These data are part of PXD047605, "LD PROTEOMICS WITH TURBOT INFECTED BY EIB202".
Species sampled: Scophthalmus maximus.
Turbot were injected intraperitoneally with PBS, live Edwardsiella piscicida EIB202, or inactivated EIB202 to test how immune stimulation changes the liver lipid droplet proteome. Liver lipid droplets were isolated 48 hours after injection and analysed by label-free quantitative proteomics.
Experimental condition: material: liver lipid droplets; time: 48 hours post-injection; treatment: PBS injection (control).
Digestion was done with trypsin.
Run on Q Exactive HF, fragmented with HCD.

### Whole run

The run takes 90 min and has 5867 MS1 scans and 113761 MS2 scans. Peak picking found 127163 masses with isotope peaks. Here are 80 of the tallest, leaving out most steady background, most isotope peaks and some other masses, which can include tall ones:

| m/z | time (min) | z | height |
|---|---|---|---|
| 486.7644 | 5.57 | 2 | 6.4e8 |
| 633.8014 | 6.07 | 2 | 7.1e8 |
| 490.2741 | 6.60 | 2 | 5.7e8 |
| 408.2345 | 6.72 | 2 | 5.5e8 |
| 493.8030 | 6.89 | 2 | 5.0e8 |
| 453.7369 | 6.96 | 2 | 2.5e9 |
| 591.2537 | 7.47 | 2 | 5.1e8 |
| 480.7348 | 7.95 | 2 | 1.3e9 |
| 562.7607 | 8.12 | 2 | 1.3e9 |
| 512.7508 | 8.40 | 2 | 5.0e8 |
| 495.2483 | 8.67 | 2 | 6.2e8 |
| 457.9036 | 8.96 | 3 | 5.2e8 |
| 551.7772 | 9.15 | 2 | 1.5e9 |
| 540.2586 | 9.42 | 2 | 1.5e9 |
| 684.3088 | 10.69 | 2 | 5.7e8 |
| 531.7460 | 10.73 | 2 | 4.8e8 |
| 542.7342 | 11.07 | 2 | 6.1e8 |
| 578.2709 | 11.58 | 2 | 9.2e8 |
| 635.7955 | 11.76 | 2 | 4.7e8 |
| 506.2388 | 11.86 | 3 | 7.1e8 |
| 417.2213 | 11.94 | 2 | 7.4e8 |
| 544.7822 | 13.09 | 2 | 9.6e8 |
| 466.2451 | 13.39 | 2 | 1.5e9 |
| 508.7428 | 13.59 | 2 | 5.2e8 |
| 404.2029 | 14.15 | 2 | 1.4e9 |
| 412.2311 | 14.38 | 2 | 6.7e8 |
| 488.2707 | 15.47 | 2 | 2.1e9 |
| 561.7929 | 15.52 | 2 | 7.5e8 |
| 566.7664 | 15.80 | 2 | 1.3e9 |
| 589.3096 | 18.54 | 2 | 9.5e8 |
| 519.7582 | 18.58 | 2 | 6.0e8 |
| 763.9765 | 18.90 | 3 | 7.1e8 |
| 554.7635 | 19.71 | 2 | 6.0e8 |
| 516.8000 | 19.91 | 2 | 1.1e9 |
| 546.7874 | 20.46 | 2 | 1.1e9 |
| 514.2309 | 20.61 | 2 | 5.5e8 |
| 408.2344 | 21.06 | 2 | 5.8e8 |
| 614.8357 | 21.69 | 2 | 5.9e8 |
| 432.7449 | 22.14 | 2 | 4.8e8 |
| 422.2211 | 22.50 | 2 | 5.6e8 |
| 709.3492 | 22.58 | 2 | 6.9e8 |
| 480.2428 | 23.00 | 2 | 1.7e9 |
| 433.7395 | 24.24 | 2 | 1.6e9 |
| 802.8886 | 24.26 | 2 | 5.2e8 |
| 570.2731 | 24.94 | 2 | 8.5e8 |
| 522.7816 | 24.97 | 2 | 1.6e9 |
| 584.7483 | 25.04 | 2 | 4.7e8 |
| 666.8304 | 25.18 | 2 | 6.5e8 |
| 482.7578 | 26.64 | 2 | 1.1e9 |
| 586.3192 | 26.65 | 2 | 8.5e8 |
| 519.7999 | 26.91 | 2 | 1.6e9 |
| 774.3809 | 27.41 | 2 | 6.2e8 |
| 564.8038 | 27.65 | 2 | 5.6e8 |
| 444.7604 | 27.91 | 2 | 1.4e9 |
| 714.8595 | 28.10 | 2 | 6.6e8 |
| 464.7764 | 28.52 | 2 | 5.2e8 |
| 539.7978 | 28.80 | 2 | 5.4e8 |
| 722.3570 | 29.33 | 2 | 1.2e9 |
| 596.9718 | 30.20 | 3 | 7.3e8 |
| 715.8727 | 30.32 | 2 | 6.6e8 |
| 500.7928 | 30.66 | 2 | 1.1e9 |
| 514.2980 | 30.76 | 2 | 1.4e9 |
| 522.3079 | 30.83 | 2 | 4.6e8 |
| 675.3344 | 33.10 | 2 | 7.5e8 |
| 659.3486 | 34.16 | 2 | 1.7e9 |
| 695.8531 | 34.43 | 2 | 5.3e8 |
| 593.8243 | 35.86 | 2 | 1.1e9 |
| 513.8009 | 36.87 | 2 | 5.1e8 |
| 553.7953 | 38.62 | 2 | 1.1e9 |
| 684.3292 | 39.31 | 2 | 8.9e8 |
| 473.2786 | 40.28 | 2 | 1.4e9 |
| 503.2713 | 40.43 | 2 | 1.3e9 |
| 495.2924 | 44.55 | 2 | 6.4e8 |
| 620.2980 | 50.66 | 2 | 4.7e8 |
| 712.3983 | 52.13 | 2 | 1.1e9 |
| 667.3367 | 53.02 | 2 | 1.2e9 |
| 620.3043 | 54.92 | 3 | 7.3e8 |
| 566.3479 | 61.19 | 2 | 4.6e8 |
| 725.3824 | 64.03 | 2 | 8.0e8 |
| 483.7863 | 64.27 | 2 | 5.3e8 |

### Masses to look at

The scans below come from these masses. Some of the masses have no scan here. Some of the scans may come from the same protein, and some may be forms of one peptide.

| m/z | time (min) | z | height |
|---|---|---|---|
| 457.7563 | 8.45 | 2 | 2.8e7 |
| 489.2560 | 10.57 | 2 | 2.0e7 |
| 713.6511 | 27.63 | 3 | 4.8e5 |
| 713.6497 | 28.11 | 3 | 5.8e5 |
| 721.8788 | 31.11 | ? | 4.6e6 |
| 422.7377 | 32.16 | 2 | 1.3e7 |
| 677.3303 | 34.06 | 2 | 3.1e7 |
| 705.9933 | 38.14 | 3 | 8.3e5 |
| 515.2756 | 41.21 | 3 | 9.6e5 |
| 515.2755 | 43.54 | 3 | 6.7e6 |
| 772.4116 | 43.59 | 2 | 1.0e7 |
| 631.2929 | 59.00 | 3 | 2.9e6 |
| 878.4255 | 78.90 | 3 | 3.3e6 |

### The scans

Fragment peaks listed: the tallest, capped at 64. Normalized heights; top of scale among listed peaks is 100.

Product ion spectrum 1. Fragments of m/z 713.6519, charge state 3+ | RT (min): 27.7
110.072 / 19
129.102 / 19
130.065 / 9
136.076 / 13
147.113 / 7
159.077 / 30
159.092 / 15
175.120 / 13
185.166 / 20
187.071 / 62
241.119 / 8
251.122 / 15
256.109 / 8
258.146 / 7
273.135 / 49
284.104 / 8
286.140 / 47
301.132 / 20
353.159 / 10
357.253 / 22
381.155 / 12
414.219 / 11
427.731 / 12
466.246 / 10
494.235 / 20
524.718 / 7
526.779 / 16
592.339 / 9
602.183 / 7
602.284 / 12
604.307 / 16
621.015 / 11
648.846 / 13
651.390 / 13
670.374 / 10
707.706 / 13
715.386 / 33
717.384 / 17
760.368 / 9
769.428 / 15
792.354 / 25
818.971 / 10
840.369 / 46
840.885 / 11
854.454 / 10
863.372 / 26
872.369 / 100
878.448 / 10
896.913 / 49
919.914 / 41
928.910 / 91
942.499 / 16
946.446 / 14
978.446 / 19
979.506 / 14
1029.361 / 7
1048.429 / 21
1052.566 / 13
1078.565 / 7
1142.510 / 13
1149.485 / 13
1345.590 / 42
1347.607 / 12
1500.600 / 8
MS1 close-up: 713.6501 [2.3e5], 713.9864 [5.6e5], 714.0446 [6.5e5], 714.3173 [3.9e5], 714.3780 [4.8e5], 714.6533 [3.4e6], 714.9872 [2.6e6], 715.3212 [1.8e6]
What it could be:
* NWLADGHPVTPEC[+57.0215]C[+57.0215]TPER (probable)
Source protein: Sulfurtransferase (SMAX5B_006545, A0A2U9CPT5)
Matched peaks:
273.135: a2
1345.590: y11
919.914: y16 2+
863.372: y15 2+
1048.429: y8
301.132: b2
110.072: H immonium
159.092: W immonium
175.120: y1
1149.485: y9
381.155: internal ADGH
414.219: b3
284.104: b2-NH3
524.718: y8 2+

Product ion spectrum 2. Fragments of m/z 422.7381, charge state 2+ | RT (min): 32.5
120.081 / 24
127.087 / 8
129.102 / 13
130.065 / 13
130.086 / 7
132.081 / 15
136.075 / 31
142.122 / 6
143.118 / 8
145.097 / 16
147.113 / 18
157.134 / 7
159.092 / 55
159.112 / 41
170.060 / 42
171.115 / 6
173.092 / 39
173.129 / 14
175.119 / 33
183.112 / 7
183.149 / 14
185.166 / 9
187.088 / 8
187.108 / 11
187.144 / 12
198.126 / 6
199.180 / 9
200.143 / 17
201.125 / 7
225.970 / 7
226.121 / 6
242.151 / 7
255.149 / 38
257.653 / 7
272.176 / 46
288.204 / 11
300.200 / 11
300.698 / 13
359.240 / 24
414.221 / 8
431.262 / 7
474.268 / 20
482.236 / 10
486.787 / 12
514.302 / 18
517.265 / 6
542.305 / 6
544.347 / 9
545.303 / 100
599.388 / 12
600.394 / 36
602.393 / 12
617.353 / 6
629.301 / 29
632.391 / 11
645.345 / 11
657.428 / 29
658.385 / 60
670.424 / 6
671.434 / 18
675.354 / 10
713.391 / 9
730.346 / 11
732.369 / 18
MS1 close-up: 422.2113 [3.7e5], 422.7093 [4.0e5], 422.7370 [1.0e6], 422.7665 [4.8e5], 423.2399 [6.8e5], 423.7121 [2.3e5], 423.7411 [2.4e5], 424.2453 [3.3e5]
What it could be:
* WLADAIR (confident)
Source protein: Sulfurtransferase (SMAX5B_006545, A0A2U9CPT5)
Matched peaks:
545.303: y5
658.385: y6
159.092: W immonium
272.176: a2
175.119: y1
359.240: y3
474.268: y4
288.204: y2
414.221: p-NH3 2+

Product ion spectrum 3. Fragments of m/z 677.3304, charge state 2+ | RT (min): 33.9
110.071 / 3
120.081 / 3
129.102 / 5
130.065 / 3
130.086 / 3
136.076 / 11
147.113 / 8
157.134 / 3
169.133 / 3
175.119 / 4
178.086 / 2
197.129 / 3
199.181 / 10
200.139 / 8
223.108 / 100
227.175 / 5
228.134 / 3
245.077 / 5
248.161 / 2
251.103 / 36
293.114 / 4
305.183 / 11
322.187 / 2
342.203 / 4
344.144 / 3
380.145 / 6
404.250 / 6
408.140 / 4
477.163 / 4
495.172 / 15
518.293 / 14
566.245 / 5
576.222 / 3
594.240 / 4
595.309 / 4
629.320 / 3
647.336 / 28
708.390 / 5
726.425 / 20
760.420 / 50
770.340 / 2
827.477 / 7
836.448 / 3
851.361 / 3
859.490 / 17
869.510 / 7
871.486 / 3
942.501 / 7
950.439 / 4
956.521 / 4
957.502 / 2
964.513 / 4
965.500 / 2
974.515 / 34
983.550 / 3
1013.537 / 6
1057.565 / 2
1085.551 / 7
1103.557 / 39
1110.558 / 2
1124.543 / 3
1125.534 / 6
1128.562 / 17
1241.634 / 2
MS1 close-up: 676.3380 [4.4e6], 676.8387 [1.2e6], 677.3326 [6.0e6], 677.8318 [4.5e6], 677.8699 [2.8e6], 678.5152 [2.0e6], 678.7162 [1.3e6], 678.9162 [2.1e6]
What it could be:
* SYEDVLENVGTK (confident)
Source protein: Sulfurtransferase (SMAX5B_006545, A0A2U9CPT5)
Matched peaks:
223.108: a2
760.420: y7
1103.557: y10
251.103: b2
974.515: y9
647.336: y6
859.490: y8
495.172: b4
518.293: y5
305.183: y3
136.076: Y immonium
147.113: y1
1085.551: y10-H2O
380.145: b3
404.250: y4
129.102: y1-H2O
245.077: internal ED
566.245: a5
477.163: b4-H2O
408.140: internal YED
594.240: b5
342.203: internal VLE
293.114: internal YE
629.320: y6-H2O
344.144: internal EDV
130.086: y1-NH3
248.161: y2

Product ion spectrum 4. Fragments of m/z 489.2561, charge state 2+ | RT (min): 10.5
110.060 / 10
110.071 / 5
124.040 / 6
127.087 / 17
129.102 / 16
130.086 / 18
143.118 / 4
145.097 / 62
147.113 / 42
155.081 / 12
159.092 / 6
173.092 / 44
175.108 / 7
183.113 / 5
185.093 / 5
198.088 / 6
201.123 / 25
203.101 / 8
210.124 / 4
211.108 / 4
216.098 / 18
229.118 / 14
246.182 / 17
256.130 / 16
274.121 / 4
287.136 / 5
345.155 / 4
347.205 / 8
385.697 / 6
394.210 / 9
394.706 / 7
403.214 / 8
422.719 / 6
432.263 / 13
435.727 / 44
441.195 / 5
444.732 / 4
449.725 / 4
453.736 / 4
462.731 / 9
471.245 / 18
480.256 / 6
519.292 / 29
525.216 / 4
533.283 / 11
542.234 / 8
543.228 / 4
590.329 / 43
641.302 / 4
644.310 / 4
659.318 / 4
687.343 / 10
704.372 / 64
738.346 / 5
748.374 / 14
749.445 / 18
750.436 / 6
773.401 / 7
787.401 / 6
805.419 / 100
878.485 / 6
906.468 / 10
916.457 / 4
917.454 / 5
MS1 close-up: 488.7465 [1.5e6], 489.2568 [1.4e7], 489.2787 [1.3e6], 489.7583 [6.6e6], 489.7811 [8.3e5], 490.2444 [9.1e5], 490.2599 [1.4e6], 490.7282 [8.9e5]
What it could be:
* ATTNASWVK (confident)
Source protein: Sulfurtransferase (SMAX5B_006545, A0A2U9CPT5)
Matched peaks:
805.419: y7
704.372: y6
145.097: a2
173.092: b2
590.329: y5
147.113: y1
519.292: y4
130.086: y1-NH3
216.098: internal TN
246.182: y2
129.102: y1-H2O
256.130: b3-H2O
432.263: y3
155.081: b2-H2O
687.343: y6-NH3
906.468: y8
394.210: y7-H2O 2+
203.101: internal TT
403.214: y7 2+
175.108: internal TT-CO
480.256: p-H2O 2+
159.092: W immonium
198.088: internal TN-H2O
185.093: internal TT-H2O
287.136: internal TNA
274.121: internal SW
345.155: internal ASW
444.732: y8-H2O 2+
453.736: y8 2+

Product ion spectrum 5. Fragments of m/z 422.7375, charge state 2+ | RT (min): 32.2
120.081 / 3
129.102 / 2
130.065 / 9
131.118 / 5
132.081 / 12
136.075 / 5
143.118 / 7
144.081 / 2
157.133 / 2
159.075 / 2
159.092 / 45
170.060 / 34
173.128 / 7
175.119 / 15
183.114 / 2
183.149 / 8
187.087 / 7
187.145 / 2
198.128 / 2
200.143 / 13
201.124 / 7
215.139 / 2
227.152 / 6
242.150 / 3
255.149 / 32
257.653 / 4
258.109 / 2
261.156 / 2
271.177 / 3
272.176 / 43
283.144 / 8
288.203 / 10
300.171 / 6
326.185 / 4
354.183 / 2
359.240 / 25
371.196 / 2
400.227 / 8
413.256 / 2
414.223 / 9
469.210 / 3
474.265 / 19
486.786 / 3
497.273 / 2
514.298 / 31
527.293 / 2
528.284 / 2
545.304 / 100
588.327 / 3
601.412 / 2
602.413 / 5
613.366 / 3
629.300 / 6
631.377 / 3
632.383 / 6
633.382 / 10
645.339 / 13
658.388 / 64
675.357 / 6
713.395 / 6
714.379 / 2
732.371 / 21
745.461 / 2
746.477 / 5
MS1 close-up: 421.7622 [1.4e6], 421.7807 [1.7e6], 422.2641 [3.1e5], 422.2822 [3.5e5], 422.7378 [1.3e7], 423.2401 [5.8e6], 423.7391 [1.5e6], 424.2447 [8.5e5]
Same precursor as scan 2 and at about the same time. Recurring here: scan 2's y1, y2, y3, y4, y5 and y6.
What it could be:
* WLADAIR (confident)
Source protein: Sulfurtransferase (SMAX5B_006545, A0A2U9CPT5)
Matched peaks:
545.304: y5
658.388: y6
159.092: W immonium
272.176: a2
359.240: y3
474.265: y4
175.119: y1
288.203: y2
414.223: p-NH3 2+
300.171: b2
271.177: y2-NH3
258.109: internal ADA
527.293: y5-H2O

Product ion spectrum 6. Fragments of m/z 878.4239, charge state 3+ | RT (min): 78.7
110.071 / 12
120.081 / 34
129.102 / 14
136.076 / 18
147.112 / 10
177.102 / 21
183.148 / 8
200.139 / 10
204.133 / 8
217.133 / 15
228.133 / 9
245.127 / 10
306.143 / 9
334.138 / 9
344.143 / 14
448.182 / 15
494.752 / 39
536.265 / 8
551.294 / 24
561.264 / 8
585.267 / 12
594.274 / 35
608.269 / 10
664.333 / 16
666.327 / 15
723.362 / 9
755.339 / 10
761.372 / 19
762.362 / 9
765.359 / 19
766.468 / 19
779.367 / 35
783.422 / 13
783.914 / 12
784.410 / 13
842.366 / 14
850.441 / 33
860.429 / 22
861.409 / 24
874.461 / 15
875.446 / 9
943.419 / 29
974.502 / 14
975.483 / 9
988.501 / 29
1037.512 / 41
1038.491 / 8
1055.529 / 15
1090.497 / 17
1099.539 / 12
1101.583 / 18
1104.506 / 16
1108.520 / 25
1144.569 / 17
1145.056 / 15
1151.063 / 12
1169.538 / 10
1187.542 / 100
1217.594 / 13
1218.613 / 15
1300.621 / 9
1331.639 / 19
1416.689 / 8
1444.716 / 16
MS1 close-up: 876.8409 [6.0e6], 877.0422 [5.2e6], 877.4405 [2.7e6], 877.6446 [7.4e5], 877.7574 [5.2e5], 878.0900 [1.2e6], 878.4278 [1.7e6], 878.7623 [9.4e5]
What it could be:
* DDIPPGHFPGAINLPFTSFMDASGK picked at isotope +2 (confident)
Source protein: Sulfurtransferase (SMAX5B_006545, A0A2U9CPT5)
Matched peaks:
1187.542: y11
594.274: y11 2+
120.081: F immonium
943.419: y9
1331.639: b13
1090.497: y10
1144.569: y22 2+
1104.506: b11
1444.716: b14
666.327: b13 2+
344.143: b3
842.366: y8
129.102: y1-H2O
1217.594: b12
110.071: H immonium
585.267: y11-H2O 2+
147.112: y1
755.339: y7
1169.538: y11-H2O
608.269: y6
1300.621: y12
1038.491: y20-H2O 2+
204.133: y2
536.265: internal PPGHF

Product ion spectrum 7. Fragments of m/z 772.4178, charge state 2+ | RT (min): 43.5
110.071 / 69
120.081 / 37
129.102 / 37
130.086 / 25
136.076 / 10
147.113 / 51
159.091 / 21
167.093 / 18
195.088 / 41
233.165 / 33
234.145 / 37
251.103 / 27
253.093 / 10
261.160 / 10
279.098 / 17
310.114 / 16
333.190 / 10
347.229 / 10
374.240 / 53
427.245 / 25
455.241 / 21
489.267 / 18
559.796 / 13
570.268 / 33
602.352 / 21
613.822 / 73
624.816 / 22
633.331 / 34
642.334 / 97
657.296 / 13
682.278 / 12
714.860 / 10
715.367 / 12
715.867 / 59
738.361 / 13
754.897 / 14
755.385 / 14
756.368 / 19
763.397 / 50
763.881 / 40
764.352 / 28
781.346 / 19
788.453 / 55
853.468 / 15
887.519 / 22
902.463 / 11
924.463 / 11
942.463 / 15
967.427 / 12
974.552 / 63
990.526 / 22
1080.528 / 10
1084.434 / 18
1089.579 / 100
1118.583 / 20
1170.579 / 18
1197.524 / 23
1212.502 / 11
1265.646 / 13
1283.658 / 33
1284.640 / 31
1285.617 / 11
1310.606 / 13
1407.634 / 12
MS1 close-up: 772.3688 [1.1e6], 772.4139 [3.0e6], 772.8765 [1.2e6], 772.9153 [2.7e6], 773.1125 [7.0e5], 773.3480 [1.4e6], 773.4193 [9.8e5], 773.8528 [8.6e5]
What it could be:
* LFGHDSVSVLDGGLK (probable)
Source protein: Sulfurtransferase (SMAX5B_006545, A0A2U9CPT5)
Matched peaks:
1089.579: y11
642.334: y13 2+
613.822: y12 2+
110.071: H immonium
974.552: y10
715.867: y14 2+
788.453: y8
374.240: y4
147.113: y1
763.397: p-H2O 2+
129.102: y1-H2O
120.081: F immonium
633.331: y13-H2O 2+
233.165: a2
570.268: b5
1283.658: y13
427.245: a4
130.086: y1-NH3
887.519: y9
455.241: b4
602.352: y6
756.368: b7
1170.579: b11
489.267: y5
310.114: internal GHD
942.463: b9
1265.646: y13-H2O
657.296: b6
738.361: b7-H2O
924.463: b9-H2O
261.160: b2
253.093: internal HD
Probable co-eluting peptide: HGTDDGVVWMNWK (2+), giving b2 195.088, y2 333.190, b7 682.278, y5 764.352, b8 781.346, b9 967.427, b11 1212.502, y12 1407.634

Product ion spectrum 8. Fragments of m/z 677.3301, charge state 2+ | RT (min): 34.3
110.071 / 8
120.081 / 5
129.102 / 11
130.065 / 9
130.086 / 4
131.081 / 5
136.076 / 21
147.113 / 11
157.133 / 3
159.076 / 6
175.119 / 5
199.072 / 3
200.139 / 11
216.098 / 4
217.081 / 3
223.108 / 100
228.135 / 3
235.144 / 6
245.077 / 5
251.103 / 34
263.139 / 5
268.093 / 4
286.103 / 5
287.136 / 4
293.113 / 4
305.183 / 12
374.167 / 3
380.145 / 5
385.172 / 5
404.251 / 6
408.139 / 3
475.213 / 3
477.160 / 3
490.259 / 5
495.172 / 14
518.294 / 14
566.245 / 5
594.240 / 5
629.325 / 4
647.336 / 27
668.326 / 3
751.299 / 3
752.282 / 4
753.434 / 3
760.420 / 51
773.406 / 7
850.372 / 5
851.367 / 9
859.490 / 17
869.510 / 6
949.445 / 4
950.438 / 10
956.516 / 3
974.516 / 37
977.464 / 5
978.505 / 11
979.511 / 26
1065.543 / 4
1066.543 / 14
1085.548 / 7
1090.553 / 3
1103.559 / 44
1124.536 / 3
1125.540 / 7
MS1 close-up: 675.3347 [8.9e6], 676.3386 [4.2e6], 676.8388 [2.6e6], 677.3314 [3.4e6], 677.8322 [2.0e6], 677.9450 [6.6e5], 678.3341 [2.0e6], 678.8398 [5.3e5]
Same precursor as scan 3 and at about the same time. The peaks in common include scan 3's y3, y4, y5, y6, y7, y8, y9 and y10.
What it could be:
* SYEDVLENVGTK (confident)
Source protein: Sulfurtransferase (SMAX5B_006545, A0A2U9CPT5)
Matched peaks:
223.108: a2
760.420: y7
1103.559: y10
974.516: y9
251.103: b2
647.336: y6
136.076: Y immonium
859.490: y8
518.294: y5
495.172: b4
305.183: y3
129.102: y1-H2O
147.113: y1
1085.548: y10-H2O
404.251: y4
159.076: internal GT
380.145: b3
131.081: internal GT-CO
245.077: internal ED
594.240: b5
566.245: a5
130.086: y1-NH3
629.325: y6-H2O
293.113: internal YE
668.326: p-H2O 2+
408.139: internal YED
477.160: b4-H2O
217.081: internal ED-CO

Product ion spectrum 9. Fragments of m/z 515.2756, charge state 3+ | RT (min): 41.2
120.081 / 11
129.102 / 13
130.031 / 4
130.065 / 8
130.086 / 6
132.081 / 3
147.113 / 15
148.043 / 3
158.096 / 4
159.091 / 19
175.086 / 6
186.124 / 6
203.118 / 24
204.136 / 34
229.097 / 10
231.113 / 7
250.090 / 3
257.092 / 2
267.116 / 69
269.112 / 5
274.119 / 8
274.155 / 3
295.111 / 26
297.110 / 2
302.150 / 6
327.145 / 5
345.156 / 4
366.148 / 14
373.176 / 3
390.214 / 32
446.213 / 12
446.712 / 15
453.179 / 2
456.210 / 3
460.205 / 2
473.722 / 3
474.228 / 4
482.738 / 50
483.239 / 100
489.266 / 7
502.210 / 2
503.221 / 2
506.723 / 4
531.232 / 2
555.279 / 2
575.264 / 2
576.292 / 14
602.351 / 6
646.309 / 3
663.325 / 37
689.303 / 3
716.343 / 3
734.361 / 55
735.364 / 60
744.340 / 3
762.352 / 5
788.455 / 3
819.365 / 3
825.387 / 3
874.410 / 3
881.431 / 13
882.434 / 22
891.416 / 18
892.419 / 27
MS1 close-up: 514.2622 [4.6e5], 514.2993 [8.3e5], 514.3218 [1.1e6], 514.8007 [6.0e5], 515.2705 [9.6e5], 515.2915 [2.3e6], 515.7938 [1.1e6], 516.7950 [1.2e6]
Same neutral mass as scan 7, at another charge, but 2 min earlier. The peaks in common include that scan's y1, y5, y6 and y8.
What it could be:
* LFGHDSVSVLDGGLK (probable)
Source protein: Sulfurtransferase (SMAX5B_006545, A0A2U9CPT5)
Matched peaks:
147.113: y1
129.102: y1-H2O
120.081: F immonium
489.266: y5
602.351: y6
130.086: y1-NH3
788.455: y8
825.387: b8-H2O
Probable co-eluting peptide: M[+15.9949]FASWWGK (2+), giving y2 204.136, b2 295.111, b3 366.148, y3 390.214, b4 453.179, y4 576.292, y5 663.325, y6 734.361, y7 881.431

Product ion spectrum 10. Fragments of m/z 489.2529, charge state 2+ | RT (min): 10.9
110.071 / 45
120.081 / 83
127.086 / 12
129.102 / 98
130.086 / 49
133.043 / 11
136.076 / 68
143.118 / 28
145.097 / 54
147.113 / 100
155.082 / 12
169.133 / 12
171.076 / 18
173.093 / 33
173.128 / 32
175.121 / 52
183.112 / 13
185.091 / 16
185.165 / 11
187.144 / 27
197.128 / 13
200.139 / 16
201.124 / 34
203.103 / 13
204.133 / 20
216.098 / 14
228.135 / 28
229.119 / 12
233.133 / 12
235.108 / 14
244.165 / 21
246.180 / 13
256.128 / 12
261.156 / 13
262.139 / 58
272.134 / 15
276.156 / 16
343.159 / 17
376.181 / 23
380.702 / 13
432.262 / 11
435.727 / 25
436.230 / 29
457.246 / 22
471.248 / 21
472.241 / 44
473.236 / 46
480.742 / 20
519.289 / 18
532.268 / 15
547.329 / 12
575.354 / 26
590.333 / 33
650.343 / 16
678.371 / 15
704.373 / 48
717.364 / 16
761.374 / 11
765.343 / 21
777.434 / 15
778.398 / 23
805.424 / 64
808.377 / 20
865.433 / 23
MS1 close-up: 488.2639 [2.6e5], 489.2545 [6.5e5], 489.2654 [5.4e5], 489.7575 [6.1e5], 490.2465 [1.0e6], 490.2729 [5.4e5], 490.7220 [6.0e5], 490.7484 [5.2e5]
The same precursor as scan 4 and at about the same time. Shared peaks include scan 4's b2, y1, y2, y3, y4, y5, y6 and y7.
What it could be:
* ATTNASWVK (probable)
Source protein: Sulfurtransferase (SMAX5B_006545, A0A2U9CPT5)
Matched peaks:
147.113: y1
129.102: y1-H2O
805.424: y7
145.097: a2
130.086: y1-NH3
704.373: y6
590.333: y5
173.093: b2
480.742: p-NH3 2+
519.289: y4
246.180: y2
256.128: b3-H2O
155.082: b2-H2O
432.262: y3

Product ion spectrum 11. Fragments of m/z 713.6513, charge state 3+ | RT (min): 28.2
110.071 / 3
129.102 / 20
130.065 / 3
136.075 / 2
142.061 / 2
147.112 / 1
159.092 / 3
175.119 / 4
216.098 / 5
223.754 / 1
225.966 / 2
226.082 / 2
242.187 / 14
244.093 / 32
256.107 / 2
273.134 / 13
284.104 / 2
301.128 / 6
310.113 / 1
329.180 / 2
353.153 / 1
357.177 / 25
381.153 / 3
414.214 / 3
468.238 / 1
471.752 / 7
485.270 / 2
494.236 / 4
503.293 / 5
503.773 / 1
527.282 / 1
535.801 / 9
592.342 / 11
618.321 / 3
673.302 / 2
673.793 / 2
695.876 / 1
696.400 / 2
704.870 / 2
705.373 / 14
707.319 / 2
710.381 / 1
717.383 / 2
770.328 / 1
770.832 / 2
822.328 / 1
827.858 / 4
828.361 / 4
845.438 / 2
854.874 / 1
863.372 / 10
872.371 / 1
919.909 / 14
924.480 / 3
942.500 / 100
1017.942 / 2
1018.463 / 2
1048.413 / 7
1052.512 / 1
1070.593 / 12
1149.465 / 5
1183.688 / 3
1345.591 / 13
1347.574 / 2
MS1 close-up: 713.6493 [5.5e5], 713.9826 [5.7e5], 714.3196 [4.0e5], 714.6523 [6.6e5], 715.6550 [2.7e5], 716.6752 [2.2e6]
The same precursor as scan 1 and at about the same time. Recurring here: that scan's b2, b3, y1, y8, y9, y11, y15 2+ and y16 2+.
What it could be:
* NWLADGHPVTPEC[+57.0215]C[+57.0215]TPER (confident)
Source protein: Sulfurtransferase (SMAX5B_006545, A0A2U9CPT5)
Matched peaks:
244.093: internal ADG
357.177: internal LADG
919.909: y16 2+
273.134: a2
1345.591: y11
863.372: y15 2+
1048.413: y8
301.128: b2
1149.465: y9
828.361: y14 2+ 13C
175.119: y1
827.858: y14 2+
159.092: W immonium
414.214: b3
381.153: internal ADGH
110.071: H immonium
284.104: b2-NH3
673.302: y11 2+
770.832: y13 2+ 13C
770.328: y13 2+
310.113: internal DGH
822.328: y6

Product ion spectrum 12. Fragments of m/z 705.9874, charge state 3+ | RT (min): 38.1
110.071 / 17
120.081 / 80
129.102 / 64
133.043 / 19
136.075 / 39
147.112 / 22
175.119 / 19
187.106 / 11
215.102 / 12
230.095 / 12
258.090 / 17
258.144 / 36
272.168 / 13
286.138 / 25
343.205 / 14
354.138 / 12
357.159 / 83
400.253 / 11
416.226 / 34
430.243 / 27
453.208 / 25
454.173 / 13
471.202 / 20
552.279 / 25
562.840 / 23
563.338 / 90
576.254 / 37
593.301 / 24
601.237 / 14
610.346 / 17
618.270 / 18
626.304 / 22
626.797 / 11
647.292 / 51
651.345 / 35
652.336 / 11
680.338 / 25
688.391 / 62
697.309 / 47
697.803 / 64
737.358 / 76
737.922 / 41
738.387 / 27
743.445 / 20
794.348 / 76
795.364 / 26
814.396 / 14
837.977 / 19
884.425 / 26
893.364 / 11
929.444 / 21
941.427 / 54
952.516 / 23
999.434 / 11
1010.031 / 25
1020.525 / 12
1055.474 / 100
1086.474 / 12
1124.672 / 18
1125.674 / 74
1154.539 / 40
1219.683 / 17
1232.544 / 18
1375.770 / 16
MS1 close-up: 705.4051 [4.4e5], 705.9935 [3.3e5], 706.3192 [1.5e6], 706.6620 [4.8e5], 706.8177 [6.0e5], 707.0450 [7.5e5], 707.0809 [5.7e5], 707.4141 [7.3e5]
What it could be:
* DTHVVVYDTSDFGSYSAPR (probable)
Source protein: Sulfurtransferase (SMAX5B_006545, A0A2U9CPT5)
Matched peaks:
120.081: F immonium
737.358: y7
941.427: y17-H2O 2+
136.075: Y immonium
651.345: b6
430.243: y4
884.425: y8
552.279: b5
680.338: y6
453.208: b4
593.301: y5
929.444: b8
175.119: y1
1232.544: b11
110.071: H immonium
814.396: b7
343.205: y3
272.168: y2
1086.474: y10
354.138: b3
999.434: y9
Probable co-eluting peptide: C[+57.0215]PVNFFAC[+57.0215]PSGR (2+), giving b2 258.090, b3 357.159, y4 416.226, b4 471.202, y5 576.254, b5 618.270, y6 647.292, y9 1055.474, y10 1154.539

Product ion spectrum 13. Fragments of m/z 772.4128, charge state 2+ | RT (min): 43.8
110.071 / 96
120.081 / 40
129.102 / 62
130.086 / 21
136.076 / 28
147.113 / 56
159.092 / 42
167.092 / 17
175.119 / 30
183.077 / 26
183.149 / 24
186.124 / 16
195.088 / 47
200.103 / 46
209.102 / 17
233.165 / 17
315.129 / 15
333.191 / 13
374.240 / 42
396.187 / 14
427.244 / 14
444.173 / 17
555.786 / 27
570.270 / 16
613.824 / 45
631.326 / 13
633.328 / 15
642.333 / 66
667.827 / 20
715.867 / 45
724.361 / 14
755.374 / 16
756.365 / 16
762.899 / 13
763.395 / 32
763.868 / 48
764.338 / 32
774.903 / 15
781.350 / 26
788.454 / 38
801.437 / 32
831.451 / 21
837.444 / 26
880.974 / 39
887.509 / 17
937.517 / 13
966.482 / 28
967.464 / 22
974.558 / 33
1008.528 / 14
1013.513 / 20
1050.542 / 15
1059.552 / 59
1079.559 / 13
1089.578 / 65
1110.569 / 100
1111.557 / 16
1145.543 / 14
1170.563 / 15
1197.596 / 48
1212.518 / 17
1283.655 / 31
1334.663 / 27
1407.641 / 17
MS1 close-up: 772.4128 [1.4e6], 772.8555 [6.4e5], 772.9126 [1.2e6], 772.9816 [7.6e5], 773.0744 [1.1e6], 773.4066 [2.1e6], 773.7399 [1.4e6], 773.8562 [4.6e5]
Same precursor as scan 7 and at about the same time. The peaks in common include scan 7's y8, y9, y10, y11, y12 2+, y13, y13 2+ and y14 2+.
What it could be:
* LFGHDSVSVLDGGLK (confident)
Source protein: Sulfurtransferase (SMAX5B_006545, A0A2U9CPT5)
Matched peaks:
110.071: H immonium
642.333: y13 2+
1089.578: y11
129.102: y1-H2O
147.113: y1
613.824: y12 2+
715.867: y14 2+
374.240: y4
120.081: F immonium
788.454: y8
974.558: y10
763.395: p-H2O 2+
1283.655: y13
130.086: y1-NH3
233.165: a2
887.509: y9
570.270: b5
756.365: b7
633.328: y13-H2O 2+
1170.563: b11
Probable co-eluting peptide: AQDEIVLTLHSPPDAVVGHYR (3+), giving y1 175.119, b2 200.103, b3 315.129, b4 444.173, y7 801.437, y9 1013.513, y10 1110.569, y11 1197.596, y12 1334.663

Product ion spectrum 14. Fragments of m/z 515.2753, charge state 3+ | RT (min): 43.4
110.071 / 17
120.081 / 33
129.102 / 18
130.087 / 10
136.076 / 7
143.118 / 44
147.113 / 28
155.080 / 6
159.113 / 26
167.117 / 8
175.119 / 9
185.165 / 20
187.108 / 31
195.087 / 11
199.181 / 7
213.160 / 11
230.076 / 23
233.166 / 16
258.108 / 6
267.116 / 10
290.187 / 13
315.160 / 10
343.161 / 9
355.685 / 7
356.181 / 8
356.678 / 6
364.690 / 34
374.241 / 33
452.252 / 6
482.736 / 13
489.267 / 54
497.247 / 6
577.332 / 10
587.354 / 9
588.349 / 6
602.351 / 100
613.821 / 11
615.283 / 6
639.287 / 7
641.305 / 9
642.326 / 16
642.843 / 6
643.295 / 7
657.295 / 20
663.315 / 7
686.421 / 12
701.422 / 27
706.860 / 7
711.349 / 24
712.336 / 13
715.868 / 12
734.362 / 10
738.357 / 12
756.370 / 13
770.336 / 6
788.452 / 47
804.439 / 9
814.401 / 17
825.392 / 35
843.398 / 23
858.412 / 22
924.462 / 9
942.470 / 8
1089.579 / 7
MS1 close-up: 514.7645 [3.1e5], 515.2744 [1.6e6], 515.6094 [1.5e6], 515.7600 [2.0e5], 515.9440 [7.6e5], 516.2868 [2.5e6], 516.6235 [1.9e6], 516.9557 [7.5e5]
The same precursor as scan 9, but 2 min later. Recurring here: that scan's y1, y5, y6 and y8.
What it could be:
* LFGHDSVSVLDGGLK (confident)
Source protein: Sulfurtransferase (SMAX5B_006545, A0A2U9CPT5)
Matched peaks:
602.351: y6
489.267: y5
788.452: y8
825.392: b8-H2O
120.081: F immonium
374.241: y4
187.108: internal SV
147.113: y1
701.422: y7
159.113: y3 2+
230.076: internal DGG
843.398: b8
185.165: internal VL-CO
657.295: b6
129.102: y1-H2O
110.071: H immonium
233.166: a2
642.326: y13 2+
756.370: b7
290.187: a3
738.357: b7-H2O
715.868: y14 2+
613.821: y12 2+
213.160: internal VL
195.087: internal GH
130.087: y1-NH3
343.161: internal LDGG
924.462: b9-H2O
942.470: b9
706.860: y14-H2O 2+
1089.579: y11
639.287: b6-H2O

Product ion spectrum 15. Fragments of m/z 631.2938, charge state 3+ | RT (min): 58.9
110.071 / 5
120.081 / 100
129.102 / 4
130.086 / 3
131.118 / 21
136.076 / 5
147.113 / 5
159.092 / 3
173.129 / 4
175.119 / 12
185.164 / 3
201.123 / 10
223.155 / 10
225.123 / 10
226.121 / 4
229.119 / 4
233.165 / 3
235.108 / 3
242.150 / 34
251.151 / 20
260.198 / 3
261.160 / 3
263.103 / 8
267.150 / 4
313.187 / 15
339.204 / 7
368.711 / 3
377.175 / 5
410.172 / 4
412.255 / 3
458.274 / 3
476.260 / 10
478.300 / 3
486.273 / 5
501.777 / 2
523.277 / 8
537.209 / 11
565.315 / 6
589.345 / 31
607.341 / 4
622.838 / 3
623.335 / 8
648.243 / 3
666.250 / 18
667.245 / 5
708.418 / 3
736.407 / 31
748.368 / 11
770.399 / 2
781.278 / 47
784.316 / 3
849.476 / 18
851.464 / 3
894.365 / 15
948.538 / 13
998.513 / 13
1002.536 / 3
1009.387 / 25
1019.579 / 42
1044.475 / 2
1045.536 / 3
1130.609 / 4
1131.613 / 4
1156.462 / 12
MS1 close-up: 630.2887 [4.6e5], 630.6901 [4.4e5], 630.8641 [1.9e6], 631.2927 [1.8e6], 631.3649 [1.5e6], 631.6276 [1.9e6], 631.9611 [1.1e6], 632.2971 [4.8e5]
What it could be:
* HIPGALFFDIDEC[+57.0215]SDR (confident)
Source protein: Sulfurtransferase (SMAX5B_006545, A0A2U9CPT5)
Matched peaks:
120.081: F immonium
781.278: y6
736.407: b7
589.345: b6
1009.387: y8
251.151: b2
666.250: y5
894.365: y7
998.513: b9
1156.462: y9
175.119: y1
537.209: y4
223.155: a2
476.260: b5
201.123: internal DI-CO
263.103: internal FD
339.204: internal IPGA
110.071: H immonium
486.273: internal PGALF
377.175: y3
410.172: internal FFD
229.119: internal DI
235.108: internal FD-CO
261.160: internal LF
648.243: y5-H2O
233.165: internal LF-CO
368.711: b7 2+
708.418: a7
Probable co-eluting peptide: LQAVLEEFALK (2+), giving y1 147.113, b2 242.150, y2 260.198, b3 313.187, b4 412.255, y4 478.300, y5 607.341, y7 849.476, y8 948.538, y9 1019.579

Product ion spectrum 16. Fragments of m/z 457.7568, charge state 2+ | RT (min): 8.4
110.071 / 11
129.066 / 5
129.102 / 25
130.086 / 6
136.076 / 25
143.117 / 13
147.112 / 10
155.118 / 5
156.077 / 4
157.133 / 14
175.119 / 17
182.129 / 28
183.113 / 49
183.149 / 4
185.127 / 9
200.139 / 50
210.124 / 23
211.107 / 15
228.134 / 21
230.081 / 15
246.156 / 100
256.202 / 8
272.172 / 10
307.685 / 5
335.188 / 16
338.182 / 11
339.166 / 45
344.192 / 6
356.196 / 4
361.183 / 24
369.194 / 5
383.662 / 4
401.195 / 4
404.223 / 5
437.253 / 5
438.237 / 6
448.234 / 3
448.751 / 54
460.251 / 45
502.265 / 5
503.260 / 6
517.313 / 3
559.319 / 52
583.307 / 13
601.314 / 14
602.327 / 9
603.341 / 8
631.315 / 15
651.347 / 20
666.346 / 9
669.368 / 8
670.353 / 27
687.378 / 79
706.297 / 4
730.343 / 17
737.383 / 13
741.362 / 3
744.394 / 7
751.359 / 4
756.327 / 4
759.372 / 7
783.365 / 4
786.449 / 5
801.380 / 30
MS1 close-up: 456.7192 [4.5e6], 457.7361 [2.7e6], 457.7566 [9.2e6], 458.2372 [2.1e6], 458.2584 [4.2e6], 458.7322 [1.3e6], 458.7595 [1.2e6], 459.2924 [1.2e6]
What it could be:
* QVQVVDAR (confident)
Source protein: Sulfurtransferase (SMAX5B_006545, A0A2U9CPT5)
Matched peaks:
246.156: y2
687.378: y6
448.751: p-H2O 2+
559.319: y5
200.139: a2
339.166: b3-NH3
460.251: y4
670.353: y6-NH3
361.183: y3
210.124: b2-H2O
228.134: b2
651.347: b6-H2O
175.119: y1
335.188: y6-H2O 2+
211.107: b2-NH3
338.182: b3-H2O
438.237: b4-NH3
344.192: y6 2+
437.253: b4-H2O
786.449: y7
356.196: b3

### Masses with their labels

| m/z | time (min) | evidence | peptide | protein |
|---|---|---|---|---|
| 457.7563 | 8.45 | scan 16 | QVQVVDAR | Sulfurtransferase (A0A2U9CPT5) |
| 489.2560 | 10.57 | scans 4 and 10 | ATTNASWVK | Sulfurtransferase (A0A2U9CPT5) |
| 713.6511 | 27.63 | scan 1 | NWLADGHPVTPEC[+57.0215]C[+57.0215]TPER | Sulfurtransferase (A0A2U9CPT5) |
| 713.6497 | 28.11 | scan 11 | NWLADGHPVTPEC[+57.0215]C[+57.0215]TPER | Sulfurtransferase (A0A2U9CPT5) |
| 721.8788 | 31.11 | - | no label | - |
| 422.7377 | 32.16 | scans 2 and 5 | WLADAIR | Sulfurtransferase (A0A2U9CPT5) |
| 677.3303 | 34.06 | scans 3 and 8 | SYEDVLENVGTK | Sulfurtransferase (A0A2U9CPT5) |
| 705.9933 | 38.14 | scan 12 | DTHVVVYDTSDFGSYSAPR | Sulfurtransferase (A0A2U9CPT5) |
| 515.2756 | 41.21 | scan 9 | LFGHDSVSVLDGGLK | Sulfurtransferase (A0A2U9CPT5) |
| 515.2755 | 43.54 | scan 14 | LFGHDSVSVLDGGLK | Sulfurtransferase (A0A2U9CPT5) |
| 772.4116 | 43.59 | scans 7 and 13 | LFGHDSVSVLDGGLK | Sulfurtransferase (A0A2U9CPT5) |
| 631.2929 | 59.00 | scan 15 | HIPGALFFDIDEC[+57.0215]SDR | Sulfurtransferase (A0A2U9CPT5) |
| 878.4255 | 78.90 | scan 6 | DDIPPGHFPGAINLPFTSFMDASGK picked at isotope +2 | Sulfurtransferase (A0A2U9CPT5) |

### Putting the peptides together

- Scans 1, 2, 3, 4, 5, 6, 7, 8, 9, 10, 11, 12, 13, 14, 15 and 16: 9 peptides of Sulfurtransferase (SMAX5B_006545, A0A2U9CPT5). These scans cover residues 13-19, 51-66, 92-110, 117-149, 154-182 and 196-220 of its 594 residues.